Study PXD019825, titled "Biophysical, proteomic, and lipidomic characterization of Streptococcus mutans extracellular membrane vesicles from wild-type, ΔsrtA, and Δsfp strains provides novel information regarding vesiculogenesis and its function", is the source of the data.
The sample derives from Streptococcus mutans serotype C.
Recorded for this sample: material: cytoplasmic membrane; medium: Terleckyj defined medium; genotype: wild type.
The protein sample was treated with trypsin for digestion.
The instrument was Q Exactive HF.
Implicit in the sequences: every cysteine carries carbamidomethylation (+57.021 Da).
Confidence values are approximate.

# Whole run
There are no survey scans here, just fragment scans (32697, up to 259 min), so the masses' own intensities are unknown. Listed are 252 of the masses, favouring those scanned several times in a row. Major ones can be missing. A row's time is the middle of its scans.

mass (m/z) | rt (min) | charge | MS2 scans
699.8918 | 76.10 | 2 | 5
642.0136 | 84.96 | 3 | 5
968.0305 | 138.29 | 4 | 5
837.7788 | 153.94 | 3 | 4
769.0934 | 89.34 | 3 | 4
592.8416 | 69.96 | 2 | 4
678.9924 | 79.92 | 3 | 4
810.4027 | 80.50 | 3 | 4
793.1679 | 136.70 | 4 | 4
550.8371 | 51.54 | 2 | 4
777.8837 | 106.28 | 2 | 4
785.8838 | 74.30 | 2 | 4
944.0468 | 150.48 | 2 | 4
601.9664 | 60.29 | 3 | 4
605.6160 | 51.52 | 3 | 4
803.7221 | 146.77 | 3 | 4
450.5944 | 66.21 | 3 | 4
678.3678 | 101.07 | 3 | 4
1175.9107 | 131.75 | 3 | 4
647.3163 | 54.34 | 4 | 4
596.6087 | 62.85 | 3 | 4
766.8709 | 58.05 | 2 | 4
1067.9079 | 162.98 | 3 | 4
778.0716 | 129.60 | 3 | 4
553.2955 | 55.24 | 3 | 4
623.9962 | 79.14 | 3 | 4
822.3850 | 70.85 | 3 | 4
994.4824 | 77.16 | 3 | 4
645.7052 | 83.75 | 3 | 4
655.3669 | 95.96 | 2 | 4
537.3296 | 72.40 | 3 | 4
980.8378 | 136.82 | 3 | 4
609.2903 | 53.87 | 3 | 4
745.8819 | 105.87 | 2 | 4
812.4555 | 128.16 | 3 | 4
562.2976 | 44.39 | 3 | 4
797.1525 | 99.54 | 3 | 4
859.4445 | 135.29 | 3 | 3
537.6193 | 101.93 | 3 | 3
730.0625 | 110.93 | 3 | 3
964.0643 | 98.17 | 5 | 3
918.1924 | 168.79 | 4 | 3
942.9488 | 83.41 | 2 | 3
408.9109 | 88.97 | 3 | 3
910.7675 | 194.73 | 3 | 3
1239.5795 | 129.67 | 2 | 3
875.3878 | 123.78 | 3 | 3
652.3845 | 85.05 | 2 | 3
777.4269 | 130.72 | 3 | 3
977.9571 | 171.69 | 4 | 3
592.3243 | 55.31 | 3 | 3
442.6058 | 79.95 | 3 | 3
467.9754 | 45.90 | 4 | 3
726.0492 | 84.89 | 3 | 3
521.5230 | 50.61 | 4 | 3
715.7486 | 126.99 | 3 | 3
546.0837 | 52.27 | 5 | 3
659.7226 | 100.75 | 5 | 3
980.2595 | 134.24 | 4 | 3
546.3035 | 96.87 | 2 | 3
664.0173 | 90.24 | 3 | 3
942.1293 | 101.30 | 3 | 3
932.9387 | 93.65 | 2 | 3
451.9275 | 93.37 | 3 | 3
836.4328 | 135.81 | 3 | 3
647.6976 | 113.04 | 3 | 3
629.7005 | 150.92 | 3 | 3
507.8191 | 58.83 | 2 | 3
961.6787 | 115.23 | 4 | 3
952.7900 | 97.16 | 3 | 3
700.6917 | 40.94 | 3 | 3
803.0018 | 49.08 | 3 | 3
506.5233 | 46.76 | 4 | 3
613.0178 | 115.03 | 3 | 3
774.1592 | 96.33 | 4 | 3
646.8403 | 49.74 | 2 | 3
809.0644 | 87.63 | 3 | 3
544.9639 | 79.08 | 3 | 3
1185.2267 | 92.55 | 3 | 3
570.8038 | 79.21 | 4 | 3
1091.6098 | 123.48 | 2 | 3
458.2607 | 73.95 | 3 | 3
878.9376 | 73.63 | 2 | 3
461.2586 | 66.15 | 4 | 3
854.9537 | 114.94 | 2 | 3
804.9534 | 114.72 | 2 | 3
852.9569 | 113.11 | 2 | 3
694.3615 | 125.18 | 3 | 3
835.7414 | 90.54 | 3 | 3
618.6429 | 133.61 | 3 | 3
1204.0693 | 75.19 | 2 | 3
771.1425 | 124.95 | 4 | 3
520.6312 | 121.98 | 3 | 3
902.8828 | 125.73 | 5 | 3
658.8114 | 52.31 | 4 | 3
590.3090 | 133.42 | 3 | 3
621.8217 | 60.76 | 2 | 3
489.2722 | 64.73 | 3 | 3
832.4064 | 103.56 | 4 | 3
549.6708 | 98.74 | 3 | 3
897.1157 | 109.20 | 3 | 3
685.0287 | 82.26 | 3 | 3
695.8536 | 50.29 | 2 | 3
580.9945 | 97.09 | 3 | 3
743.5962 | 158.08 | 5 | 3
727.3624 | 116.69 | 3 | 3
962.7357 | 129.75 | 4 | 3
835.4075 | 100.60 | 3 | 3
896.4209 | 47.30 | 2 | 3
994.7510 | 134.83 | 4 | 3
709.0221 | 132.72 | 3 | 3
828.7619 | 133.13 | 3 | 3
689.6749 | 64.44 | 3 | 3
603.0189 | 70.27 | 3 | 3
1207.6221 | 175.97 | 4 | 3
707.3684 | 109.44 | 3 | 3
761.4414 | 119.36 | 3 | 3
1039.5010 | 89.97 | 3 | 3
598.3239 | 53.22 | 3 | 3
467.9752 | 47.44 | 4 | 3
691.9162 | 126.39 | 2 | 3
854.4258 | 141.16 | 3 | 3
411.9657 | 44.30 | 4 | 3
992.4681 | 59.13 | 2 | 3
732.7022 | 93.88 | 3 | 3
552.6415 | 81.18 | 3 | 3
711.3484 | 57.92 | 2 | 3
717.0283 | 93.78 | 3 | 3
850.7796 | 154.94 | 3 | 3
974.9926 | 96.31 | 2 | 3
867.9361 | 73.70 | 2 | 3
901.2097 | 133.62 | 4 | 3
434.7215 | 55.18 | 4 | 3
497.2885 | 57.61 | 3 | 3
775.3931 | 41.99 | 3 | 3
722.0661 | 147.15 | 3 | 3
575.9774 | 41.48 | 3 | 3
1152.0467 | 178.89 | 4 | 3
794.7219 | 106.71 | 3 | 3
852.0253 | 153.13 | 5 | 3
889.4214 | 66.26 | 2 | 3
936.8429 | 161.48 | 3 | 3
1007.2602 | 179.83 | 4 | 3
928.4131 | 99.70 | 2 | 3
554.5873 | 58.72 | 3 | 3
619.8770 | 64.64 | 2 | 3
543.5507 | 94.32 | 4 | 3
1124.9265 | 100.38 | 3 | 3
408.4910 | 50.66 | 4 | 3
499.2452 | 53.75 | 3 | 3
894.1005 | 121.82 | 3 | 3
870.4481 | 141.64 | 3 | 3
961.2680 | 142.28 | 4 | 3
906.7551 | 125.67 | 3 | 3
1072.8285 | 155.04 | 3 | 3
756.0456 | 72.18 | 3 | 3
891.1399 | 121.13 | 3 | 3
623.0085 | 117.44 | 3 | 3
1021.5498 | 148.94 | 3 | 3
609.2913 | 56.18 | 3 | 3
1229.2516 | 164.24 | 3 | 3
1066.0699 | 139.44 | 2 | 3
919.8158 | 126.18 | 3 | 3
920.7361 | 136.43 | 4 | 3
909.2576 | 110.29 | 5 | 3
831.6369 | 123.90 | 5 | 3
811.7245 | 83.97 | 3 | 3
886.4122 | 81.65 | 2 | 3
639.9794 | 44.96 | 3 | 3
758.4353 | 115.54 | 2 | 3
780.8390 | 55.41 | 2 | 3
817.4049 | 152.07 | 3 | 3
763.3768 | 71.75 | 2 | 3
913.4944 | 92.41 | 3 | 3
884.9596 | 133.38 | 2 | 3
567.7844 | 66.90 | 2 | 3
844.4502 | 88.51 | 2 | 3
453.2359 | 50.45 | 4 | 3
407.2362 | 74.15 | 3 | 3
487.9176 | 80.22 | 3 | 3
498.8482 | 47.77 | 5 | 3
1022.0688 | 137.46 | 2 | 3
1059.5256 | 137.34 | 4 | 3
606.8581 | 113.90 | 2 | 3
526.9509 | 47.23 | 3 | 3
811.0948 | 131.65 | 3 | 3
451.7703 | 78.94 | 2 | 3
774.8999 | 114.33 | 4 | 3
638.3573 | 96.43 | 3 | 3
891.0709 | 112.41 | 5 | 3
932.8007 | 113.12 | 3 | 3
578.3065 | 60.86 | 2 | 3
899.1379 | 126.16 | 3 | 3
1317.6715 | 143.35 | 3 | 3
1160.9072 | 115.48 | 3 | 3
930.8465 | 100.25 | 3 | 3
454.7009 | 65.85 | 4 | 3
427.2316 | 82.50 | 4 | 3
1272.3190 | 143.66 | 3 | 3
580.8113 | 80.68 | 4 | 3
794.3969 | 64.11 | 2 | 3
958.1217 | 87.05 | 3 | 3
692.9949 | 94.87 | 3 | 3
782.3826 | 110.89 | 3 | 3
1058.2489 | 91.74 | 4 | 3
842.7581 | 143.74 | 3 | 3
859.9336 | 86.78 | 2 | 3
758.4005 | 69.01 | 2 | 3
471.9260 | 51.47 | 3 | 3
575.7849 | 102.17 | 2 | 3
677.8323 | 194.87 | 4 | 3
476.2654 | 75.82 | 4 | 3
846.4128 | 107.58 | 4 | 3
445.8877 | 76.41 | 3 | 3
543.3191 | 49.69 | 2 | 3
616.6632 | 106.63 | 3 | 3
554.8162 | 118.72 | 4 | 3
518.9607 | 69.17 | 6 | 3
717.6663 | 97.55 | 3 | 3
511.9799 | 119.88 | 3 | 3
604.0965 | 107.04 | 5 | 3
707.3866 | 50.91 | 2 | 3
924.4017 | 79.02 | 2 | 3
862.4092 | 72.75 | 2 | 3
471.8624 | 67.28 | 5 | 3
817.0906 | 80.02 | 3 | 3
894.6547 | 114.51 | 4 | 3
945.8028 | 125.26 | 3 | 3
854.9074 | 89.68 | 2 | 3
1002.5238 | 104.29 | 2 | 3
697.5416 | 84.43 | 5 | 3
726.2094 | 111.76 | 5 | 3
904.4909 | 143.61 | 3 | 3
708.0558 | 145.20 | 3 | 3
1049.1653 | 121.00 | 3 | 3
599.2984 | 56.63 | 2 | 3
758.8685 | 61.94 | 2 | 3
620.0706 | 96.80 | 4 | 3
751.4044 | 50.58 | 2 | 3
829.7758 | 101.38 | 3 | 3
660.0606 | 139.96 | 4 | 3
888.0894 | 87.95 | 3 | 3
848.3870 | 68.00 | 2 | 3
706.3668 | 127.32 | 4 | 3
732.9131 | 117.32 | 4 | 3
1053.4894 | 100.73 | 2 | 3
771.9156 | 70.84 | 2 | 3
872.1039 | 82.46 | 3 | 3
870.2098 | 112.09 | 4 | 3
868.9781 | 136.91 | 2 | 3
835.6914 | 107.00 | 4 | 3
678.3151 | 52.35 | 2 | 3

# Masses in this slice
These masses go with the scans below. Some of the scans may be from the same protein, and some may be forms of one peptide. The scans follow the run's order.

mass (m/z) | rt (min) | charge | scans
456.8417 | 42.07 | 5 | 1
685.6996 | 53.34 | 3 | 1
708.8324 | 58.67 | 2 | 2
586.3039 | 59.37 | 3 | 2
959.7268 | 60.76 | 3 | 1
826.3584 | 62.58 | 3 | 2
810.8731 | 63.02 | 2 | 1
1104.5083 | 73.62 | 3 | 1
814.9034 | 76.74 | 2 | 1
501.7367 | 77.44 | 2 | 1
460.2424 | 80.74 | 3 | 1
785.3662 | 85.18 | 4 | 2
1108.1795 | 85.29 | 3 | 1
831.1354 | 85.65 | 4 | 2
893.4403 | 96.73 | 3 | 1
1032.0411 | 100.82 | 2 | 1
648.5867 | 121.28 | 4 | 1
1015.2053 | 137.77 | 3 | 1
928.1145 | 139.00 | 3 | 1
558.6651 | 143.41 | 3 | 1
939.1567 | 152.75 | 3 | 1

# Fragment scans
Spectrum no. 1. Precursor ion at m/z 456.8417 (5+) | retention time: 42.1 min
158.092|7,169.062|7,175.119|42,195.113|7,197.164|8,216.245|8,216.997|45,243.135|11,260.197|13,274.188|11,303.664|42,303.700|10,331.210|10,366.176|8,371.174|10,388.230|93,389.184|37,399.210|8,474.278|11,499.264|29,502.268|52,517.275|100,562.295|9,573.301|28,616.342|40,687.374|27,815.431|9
Match: no reliable match

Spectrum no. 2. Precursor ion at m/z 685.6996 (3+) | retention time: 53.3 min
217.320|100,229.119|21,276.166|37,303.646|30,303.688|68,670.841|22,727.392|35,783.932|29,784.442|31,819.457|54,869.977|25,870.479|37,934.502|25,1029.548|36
Match: TSQTALLQLRPN(+0.98)QTPETR
Confidence in the match: tentative
Close rivals: TSQTALLQLRPNQ(+0.98)TPETR, speculative; TSQTALLQ(+0.98)LRPNQTPETR, speculative
The peaks do not settle the modification site.
From: Dipeptidase (SMU_1303c, Q8DTN0)
Assignments under the best match: 276.166 [y2], 670.841 [y11²⁺], 727.392 [y12²⁺], 783.932 [y13²⁺], 819.457 [y14²⁺], 869.977 [y15²⁺], 870.479 [y15²⁺ iso1]

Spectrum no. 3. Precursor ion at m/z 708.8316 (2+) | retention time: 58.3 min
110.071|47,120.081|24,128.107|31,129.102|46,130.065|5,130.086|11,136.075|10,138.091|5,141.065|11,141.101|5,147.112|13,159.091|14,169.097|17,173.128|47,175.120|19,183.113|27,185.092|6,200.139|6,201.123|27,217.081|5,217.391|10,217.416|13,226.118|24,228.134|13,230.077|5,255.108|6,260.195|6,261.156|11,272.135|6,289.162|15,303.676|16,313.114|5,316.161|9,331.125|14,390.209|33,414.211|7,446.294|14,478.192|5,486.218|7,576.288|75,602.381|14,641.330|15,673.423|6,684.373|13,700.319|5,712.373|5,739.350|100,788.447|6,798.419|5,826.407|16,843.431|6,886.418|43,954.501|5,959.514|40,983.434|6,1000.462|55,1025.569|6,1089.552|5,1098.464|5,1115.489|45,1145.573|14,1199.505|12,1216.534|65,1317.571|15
Match: VTTDNFYWTNR
Confidence in the match: firm
From: Dipeptidase (SMU_1303c, Q8DTN0)
Assignments: 120.081 [imm F], 136.075 [imm Y], 159.091 [imm W], 173.128 [a2], 175.120 [y1], 183.113 [b2-H2O], 201.123 [b2], 217.081 [internal-TD], 230.077 [internal-DN], 272.135 [y2-NH3], 289.162 [y2], 313.114 [internal-TDN-H2O], 331.125 [internal-TDN], 390.209 [y3], 478.192 [internal-TDNF], 576.288 [y4], 700.319 [p-NH3²⁺], 739.350 [y5], 886.418 [y6], 983.434 [y7-NH3], 1000.462 [y7], 1098.464 [y8-NH3], 1115.489 [y8], 1199.505 [y9-NH3], 1216.534 [y9]

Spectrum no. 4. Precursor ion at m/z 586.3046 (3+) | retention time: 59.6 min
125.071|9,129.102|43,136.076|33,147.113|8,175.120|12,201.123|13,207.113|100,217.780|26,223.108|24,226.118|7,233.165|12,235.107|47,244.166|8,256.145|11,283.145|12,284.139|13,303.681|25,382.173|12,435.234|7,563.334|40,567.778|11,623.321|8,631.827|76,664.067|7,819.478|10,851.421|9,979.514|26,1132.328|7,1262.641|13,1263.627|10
Match: SFFIPWCQKPYRK
Confidence in the match: firm
From: Dipeptidase (SMU_1303c, Q8DTN0)
Assignments: 129.102 [y1-H2O], 136.076 [imm Y], 147.113 [y1], 207.113 [a2], 235.107 [b2], 256.145 [internal-PW-CO], 284.139 [internal-PW], 382.173 [b3], 563.334 [y4], 623.321 [y9-NH3²⁺], 631.827 [y9²⁺], 819.478 [y6], 979.514 [y7], 1262.641 [y9]

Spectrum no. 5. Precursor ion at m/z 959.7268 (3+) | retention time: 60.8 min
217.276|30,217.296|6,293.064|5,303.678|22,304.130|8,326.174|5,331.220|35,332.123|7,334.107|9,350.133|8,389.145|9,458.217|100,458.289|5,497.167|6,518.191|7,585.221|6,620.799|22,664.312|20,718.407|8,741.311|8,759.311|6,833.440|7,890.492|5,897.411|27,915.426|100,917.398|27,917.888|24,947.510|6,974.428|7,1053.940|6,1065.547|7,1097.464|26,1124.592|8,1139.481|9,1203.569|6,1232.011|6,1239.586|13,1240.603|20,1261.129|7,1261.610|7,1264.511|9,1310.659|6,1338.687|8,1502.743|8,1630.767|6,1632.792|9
Match: no confident match

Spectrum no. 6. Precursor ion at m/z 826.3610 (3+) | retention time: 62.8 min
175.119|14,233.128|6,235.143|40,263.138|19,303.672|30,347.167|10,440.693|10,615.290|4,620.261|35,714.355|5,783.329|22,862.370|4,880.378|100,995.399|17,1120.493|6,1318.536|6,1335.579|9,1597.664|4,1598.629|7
Match: YVLSNHYQDTNFDPYGSEGDR
Confidence in the match: firm
From: Dipeptidase (SMU_1303c, Q8DTN0)
Assignments: 175.119 [y1], 235.143 [a2], 263.138 [b2], 347.167 [y3], 440.693 [y8²⁺], 620.261 [y6], 714.355 [b6], 783.329 [y7], 862.370 [y8-H2O], 880.378 [y8], 995.399 [y9], 1120.493 [b9], 1335.579 [b11]

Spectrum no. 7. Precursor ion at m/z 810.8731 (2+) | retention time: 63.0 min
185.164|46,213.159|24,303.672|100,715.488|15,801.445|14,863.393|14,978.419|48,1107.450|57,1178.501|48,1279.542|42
Match: VLETAEDDEEALMR
Confidence in the match: good
From: Uncharacterized protein (SMU_1453c, Q8DTA5)
Assignments: 185.164 [a2], 213.159 [b2], 863.393 [y7], 978.419 [y8], 1107.450 [y9], 1178.501 [y10], 1279.542 [y11]

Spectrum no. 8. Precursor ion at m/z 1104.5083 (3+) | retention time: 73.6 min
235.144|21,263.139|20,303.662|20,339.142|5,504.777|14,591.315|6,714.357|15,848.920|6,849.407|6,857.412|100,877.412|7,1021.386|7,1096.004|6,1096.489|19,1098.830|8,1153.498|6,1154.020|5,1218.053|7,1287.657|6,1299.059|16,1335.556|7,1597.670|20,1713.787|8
Match: YVLSNHYQDTNFDPYGSEGDRLSQTTFR picked at isotope +1
Confidence in the match: good
From: Dipeptidase (SMU_1303c, Q8DTN0)
Assignments: 235.144 [a2], 263.139 [b2], 504.777 [y8²⁺], 714.357 [b6], 857.412 [y15²⁺], 877.412 [b7], 1096.004 [y19²⁺], 1153.498 [y20²⁺], 1299.059 [y22²⁺], 1335.556 [b11], 1597.670 [b13], 1713.787 [y15]

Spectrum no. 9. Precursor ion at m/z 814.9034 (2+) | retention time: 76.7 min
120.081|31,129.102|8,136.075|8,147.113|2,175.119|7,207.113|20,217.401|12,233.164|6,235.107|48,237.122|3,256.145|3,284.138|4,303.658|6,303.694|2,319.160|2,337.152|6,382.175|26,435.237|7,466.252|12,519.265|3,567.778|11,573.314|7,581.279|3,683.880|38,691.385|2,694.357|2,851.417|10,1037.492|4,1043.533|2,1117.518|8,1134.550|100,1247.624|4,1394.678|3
Against scan 4, the neutral mass is about 128.10 Da lighter. Shared peaks include that scan's b2 and b3. Moved by the same mass, divided by the ion's charge: that scan's y4 to 435.237 (y3 here), y6 to 691.385 (y5 here), y7 to 851.417 (y6 here), y9 to 1134.550 (y8 here), y9²⁺ to 567.778 (y8²⁺ here).
Match: SFFIPWCQKPYR
Confidence in the match: firm
From: Dipeptidase (SMU_1303c, Q8DTN0)
Assignments: 120.081 [imm F], 136.075 [imm Y], 175.119 [y1], 207.113 [a2], 235.107 [b2], 256.145 [internal-PW-CO], 284.138 [internal-PW], 382.175 [b3], 435.237 [y3], 567.778 [y8²⁺], 691.385 [y5], 851.417 [y6], 1037.492 [y7], 1117.518 [y8-NH3], 1134.550 [y8], 1247.624 [y9]

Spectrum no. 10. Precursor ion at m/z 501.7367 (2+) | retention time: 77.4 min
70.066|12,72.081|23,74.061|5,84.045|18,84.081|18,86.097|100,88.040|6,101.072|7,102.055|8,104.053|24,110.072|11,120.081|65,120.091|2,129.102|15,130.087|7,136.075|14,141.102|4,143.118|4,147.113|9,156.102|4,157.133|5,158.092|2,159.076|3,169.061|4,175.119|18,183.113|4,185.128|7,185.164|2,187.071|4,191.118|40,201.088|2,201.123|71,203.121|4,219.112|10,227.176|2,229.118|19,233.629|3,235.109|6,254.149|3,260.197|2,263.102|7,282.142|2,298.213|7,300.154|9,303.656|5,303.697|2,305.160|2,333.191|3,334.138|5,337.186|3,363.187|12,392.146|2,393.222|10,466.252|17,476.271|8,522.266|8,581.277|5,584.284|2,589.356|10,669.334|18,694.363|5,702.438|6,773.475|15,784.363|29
Match: AFDFEAFR
Confidence in the match: firm
From: Heat-inducible transcription repressor HrcA (hrcA, O06940)
Assignments: 84.045 [imm E-H2O], 88.040 [imm D], 102.055 [imm E], 120.081 [imm F], 158.092 [y1-NH3], 175.119 [y1], 191.118 [a2], 219.112 [b2], 305.160 [y2-NH3], 334.138 [b3], 392.146 [internal-DFE], 393.222 [y3], 522.266 [y4], 669.334 [y5], 784.363 [y6]
Apparently also in the isolation window: DIALLLSEK (2+), giving 147.113 [y1], 229.118 [b2], 300.154 [b3], 363.187 [y3], 476.271 [y4], 589.356 [y5], 702.438 [y6], 773.475 [y7]

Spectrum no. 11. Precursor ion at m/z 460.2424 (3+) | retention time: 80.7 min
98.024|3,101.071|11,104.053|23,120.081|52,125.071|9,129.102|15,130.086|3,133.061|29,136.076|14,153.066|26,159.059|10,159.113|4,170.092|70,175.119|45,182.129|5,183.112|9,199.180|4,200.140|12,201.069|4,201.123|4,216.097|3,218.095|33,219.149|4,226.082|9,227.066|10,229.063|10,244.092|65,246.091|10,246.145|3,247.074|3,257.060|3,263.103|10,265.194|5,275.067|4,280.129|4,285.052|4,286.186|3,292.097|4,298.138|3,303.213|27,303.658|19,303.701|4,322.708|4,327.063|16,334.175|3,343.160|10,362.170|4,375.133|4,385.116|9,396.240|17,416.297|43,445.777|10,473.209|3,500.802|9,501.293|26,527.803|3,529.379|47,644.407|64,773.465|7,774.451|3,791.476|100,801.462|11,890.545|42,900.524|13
Match: not identified

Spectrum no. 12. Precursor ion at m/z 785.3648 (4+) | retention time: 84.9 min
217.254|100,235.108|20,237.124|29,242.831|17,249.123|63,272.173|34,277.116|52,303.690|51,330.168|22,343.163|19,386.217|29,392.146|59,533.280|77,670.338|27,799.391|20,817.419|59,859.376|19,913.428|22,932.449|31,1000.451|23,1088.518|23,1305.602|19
Match: YSNDLKDFIADNHLDLTYSNEHFNPR
Confidence in the match: good
From: Dipeptidase (SMU_1303c, Q8DTN0)
Assignments: 272.173 [y2], 330.168 [internal-DLT], 343.163 [internal-NDL], 386.217 [y3], 533.280 [y4], 670.338 [y5], 799.391 [y6], 913.428 [y7], 1000.451 [y8]

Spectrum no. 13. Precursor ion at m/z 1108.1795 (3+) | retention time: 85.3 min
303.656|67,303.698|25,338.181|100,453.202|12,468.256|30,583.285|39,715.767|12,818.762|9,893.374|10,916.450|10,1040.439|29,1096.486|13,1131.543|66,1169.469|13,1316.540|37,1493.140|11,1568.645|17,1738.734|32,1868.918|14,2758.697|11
Match: RVPDDAYVTNPNQLGIDHFEFNNPDDYR picked at isotope +1
Confidence in the match: fair
Close rivals: RVPDDAYVTNPN(+0.98)QLGIDHFEFNNPDDYR, speculative
Either deamidation, or the instrument picked a heavier isotope.
From: Dipeptidase (SMU_1303c, Q8DTN0)
Assignments under the best match: 338.181 [y2], 453.202 [y3], 468.256 [b4], 583.285 [b5], 893.374 [y7], 916.450 [b8], 1040.439 [y8], 1131.543 [b10], 1169.469 [y9], 1316.540 [y10], 1568.645 [y12], 1738.734 [y14], 1868.918 [b17]

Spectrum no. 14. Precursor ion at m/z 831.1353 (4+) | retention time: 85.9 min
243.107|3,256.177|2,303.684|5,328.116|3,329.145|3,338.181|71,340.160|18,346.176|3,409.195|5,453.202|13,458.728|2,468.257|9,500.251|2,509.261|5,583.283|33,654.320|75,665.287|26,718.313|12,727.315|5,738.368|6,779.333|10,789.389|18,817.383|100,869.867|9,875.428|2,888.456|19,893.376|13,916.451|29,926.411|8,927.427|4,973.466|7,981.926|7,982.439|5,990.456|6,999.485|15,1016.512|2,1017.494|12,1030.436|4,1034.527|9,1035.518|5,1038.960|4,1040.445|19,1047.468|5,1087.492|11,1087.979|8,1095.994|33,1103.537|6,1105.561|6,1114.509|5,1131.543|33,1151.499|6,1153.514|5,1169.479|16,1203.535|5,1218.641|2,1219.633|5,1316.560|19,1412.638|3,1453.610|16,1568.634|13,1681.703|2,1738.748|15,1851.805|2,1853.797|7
Match: RVPDDAYVTNPNQLGIDHFEFNNPDDYR
Confidence in the match: firm
From: Dipeptidase (SMU_1303c, Q8DTN0)
Assignments: 243.107 [internal-NQ], 256.177 [b2], 328.116 [internal-PDD], 338.181 [y2], 340.160 [internal-PNQ], 409.195 [b7²⁺], 453.202 [y3], 458.728 [b8²⁺], 468.257 [b4], 500.251 [b9-H2O²⁺], 509.261 [b9²⁺], 583.283 [b5], 654.320 [b6], 665.287 [y5], 718.313 [y11-H2O²⁺], 727.315 [y11²⁺], 779.333 [y6], 789.389 [a7], 817.383 [b7], 869.867 [y14²⁺], 888.456 [a8], 893.376 [y7], 916.451 [b8], 926.411 [y15²⁺], 981.926 [y16-NH3²⁺], 990.456 [y16²⁺], 999.485 [b9-H2O], 1017.494 [b9], 1038.960 [y17-NH3²⁺], 1040.445 [y8], 1047.468 [y17²⁺], 1087.492 [y18-NH3²⁺], 1095.994 [y18²⁺], 1114.509 [b10-NH3], 1131.543 [b10], 1169.479 [y9], 1203.535 [y20²⁺], 1316.560 [y10], 1453.610 [y11], 1568.634 [y12], 1681.703 [y13], 1738.748 [y14], 1851.805 [y15]

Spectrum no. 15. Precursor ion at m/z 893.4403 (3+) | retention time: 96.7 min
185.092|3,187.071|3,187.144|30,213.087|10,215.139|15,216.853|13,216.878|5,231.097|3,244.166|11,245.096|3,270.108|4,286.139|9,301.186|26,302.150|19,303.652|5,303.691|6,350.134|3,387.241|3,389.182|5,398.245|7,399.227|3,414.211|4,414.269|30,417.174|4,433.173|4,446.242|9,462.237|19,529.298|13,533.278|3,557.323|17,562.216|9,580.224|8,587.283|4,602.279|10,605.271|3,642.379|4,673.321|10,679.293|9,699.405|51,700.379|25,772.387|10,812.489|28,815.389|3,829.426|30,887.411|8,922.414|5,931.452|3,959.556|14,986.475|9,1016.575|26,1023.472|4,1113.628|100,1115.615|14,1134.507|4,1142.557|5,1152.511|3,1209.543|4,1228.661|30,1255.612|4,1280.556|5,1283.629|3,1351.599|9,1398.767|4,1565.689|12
Match: unassigned

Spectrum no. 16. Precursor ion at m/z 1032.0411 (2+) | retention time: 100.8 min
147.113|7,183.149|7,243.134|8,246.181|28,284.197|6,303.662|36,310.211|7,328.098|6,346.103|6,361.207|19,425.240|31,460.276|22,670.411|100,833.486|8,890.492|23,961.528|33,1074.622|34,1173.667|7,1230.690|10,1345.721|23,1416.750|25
Match: GLIESM(+15.99)ANGVLAGYPIVDVK picked at isotope +1
Confidence in the match: good
From: Elongation factor G (fusA, Q8DVV4)
Assignments: 147.113 [y1], 243.134 [internal-IE], 246.181 [y2], 284.197 [b3], 310.211 [internal-PIV], 361.207 [y3], 425.240 [internal-PIVD], 460.276 [y4], 670.411 [y6], 833.486 [y7], 890.492 [y8], 961.528 [y9], 1074.622 [y10], 1173.667 [y11], 1230.690 [y12]

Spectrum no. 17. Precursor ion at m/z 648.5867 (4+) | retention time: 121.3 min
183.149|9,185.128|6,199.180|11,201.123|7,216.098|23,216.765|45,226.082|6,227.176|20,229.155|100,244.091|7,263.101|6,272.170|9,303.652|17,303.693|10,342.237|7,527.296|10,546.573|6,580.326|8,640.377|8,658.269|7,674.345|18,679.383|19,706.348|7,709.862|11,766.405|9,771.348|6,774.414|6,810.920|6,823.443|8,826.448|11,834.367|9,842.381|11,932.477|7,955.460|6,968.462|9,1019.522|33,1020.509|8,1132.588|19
Match: NEFDSQLLLLASQLSYELHDKK
Confidence in the match: firm
From: Uncharacterized protein (SMU_1453c, Q8DTA5)
Assignments: 216.098 [a2], 226.082 [b2-H2O], 244.091 [b2], 527.296 [y4], 640.377 [y5], 674.345 [y11²⁺], 709.862 [y12²⁺], 766.405 [y13²⁺], 826.448 [y21³⁺], 834.367 [b7], 932.477 [y7], 1019.522 [y8], 1132.588 [y9]

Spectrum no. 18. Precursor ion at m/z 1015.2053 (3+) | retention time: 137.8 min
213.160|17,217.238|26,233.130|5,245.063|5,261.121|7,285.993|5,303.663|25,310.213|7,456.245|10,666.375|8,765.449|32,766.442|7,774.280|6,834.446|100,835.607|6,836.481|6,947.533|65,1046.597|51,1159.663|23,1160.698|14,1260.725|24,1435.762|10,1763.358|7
Match: VLGADPLVASGIGEEDM(+15.99)LTLVLPYIQSAR
Confidence in the match: good
From: Dipeptidase (SMU_1303c, Q8DTN0)
Assignments: 213.160 [b2], 261.121 [internal-PY], 310.213 [internal-PLV], 456.245 [b5], 666.375 [b7], 765.449 [b8], 834.446 [y7], 836.481 [b9], 947.533 [y8], 1046.597 [y9], 1260.725 [y11]

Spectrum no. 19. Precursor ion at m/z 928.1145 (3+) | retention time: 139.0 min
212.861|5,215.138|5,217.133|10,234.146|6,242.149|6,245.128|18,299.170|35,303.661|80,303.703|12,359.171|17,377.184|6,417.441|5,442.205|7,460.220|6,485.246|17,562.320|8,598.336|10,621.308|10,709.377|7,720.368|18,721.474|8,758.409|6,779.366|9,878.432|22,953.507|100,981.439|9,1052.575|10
Match: GIQWLSYGSM(+15.99)PFN(+0.98)TMVPFFTQVSK
Confidence in the match: tentative
Close rivals: GIQWLSYGSMPFNTM(+15.99)VPFFTQVSK picked at isotope +1, speculative; GIQWLSYGSM(+15.99)PFNTMVPFFTQVSK picked at isotope +1, speculative
From: Dipeptidase (SMU_1303c, Q8DTN0)
Assignments under the best match: 217.133 [internal-PF-CO], 234.146 [y2], 242.149 [internal-IQ], 245.128 [internal-PF], 299.170 [b3], 359.171 [internal-FTQ-H2O], 377.184 [internal-FTQ], 485.246 [b4], 562.320 [y5], 598.336 [b5], 709.377 [y6], 720.368 [internal-PFFTQV], 953.507 [y8], 1052.575 [y9]

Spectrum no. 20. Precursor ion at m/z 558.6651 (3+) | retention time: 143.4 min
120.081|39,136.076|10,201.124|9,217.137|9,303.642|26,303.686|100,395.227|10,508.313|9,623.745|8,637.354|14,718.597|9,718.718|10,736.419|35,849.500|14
Match: QKDILNLIVELFTK
Confidence in the match: good
From: Heat-inducible transcription repressor HrcA (hrcA, O06940)
Assignments: 120.081 [b2-H2O²⁺], 395.227 [y3], 508.313 [y4], 637.354 [y5], 736.419 [y6], 849.500 [y7]

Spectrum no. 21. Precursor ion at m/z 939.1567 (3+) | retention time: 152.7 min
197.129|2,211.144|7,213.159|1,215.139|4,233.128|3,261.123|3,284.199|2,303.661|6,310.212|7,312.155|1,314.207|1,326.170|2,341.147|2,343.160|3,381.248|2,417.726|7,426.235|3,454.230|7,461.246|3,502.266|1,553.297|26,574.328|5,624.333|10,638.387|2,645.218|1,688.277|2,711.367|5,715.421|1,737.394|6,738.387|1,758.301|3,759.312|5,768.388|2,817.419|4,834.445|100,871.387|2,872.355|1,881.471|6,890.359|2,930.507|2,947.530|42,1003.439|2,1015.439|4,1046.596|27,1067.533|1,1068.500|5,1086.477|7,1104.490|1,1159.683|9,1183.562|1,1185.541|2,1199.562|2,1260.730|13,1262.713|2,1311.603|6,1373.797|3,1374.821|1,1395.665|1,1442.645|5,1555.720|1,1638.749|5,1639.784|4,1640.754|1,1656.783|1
Relative to scan 18, the neutral mass is about 228.15 Da lighter. Shared peaks include that scan's y7, y8, y9 and y11.
Match: GADPLVASGIGEEDMLTLVLPYIQSAR
Confidence in the match: firm
From: Dipeptidase (SMU_1303c, Q8DTN0)
Assignments: 197.129 [internal-LT-H2O], 211.144 [internal-PL], 213.159 [internal-LV], 215.139 [internal-LT], 233.128 [internal-PY-CO], 261.123 [internal-PY], 284.199 [internal-LVA], 310.212 [internal-PLV], 314.207 [internal-TLV], 326.170 [internal-DPL], 341.147 [b4], 381.248 [internal-PLVA], 417.726 [y7²⁺], 426.235 [a5], 454.230 [b5], 461.246 [y4], 502.266 [internal-PYIQ], 553.297 [b6], 574.328 [y5], 624.333 [b7], 711.367 [b8], 737.394 [y6], 768.388 [b9], 817.419 [y7-NH3], 834.445 [y7], 881.471 [b10], 930.507 [y8-NH3], 947.530 [y8], 1046.596 [y9], 1067.533 [b12], 1159.683 [y10], 1260.730 [y11], 1311.603 [b14], 1442.645 [b15], 1555.720 [b16], 1656.783 [b17]

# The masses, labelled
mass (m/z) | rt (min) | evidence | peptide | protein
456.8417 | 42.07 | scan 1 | unknown | -
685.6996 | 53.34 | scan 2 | TSQTALLQLRPN(+0.98)QTPETR (site uncertain) | Dipeptidase (Q8DTN0)
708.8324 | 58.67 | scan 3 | VTTDNFYWTNR | Dipeptidase (Q8DTN0)
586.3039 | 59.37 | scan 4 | SFFIPWCQKPYRK | Dipeptidase (Q8DTN0)
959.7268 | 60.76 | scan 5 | unknown | -
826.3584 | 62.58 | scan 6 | YVLSNHYQDTNFDPYGSEGDR | Dipeptidase (Q8DTN0)
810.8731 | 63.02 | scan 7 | VLETAEDDEEALMR | Uncharacterized protein (Q8DTA5)
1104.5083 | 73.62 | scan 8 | YVLSNHYQDTNFDPYGSEGDRLSQTTFR picked at isotope +1 | Dipeptidase (Q8DTN0)
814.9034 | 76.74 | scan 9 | SFFIPWCQKPYR | Dipeptidase (Q8DTN0)
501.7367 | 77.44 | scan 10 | AFDFEAFR | hrcA
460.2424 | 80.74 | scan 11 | unknown | -
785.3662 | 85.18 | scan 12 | YSNDLKDFIADNHLDLTYSNEHFNPR | Dipeptidase (Q8DTN0)
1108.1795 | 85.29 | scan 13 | RVPDDAYVTNPNQLGIDHFEFNNPDDYR picked at isotope +1 (uncertain) | Dipeptidase (Q8DTN0)
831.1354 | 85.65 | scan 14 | RVPDDAYVTNPNQLGIDHFEFNNPDDYR | Dipeptidase (Q8DTN0)
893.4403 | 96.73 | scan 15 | unknown | -
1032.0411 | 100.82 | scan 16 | GLIESM(+15.99)ANGVLAGYPIVDVK picked at isotope +1 | fusA
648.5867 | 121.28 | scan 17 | NEFDSQLLLLASQLSYELHDKK | Uncharacterized protein (Q8DTA5)
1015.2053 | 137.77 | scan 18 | VLGADPLVASGIGEEDM(+15.99)LTLVLPYIQSAR | Dipeptidase (Q8DTN0)
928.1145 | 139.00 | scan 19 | GIQWLSYGSM(+15.99)PFN(+0.98)TMVPFFTQVSK (modification uncertain) | Dipeptidase (Q8DTN0)
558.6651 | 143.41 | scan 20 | QKDILNLIVELFTK | hrcA
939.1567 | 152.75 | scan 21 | GADPLVASGIGEEDMLTLVLPYIQSAR | Dipeptidase (Q8DTN0)

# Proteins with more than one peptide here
- Scans 2, 3, 4, 6, 8, 9, 12, 13, 14, 18, 19 and 21: 11 peptides of Dipeptidase (SMU_1303c, Q8DTN0). These scans cover residues 104-132, 176-229, 264-276, 284-311, 318-359 and 371-381 of its 466 residues.
- Scans 7 and 17: 2 peptides of Uncharacterized protein (SMU_1453c, Q8DTA5). These scans cover residues 181-202 and 211-224 of its 327 residues.
- Scans 10 and 20: 2 peptides of Heat-inducible transcription repressor HrcA (hrcA, O06940). These scans cover residues 6-19 and 93-100 of its 344 residues.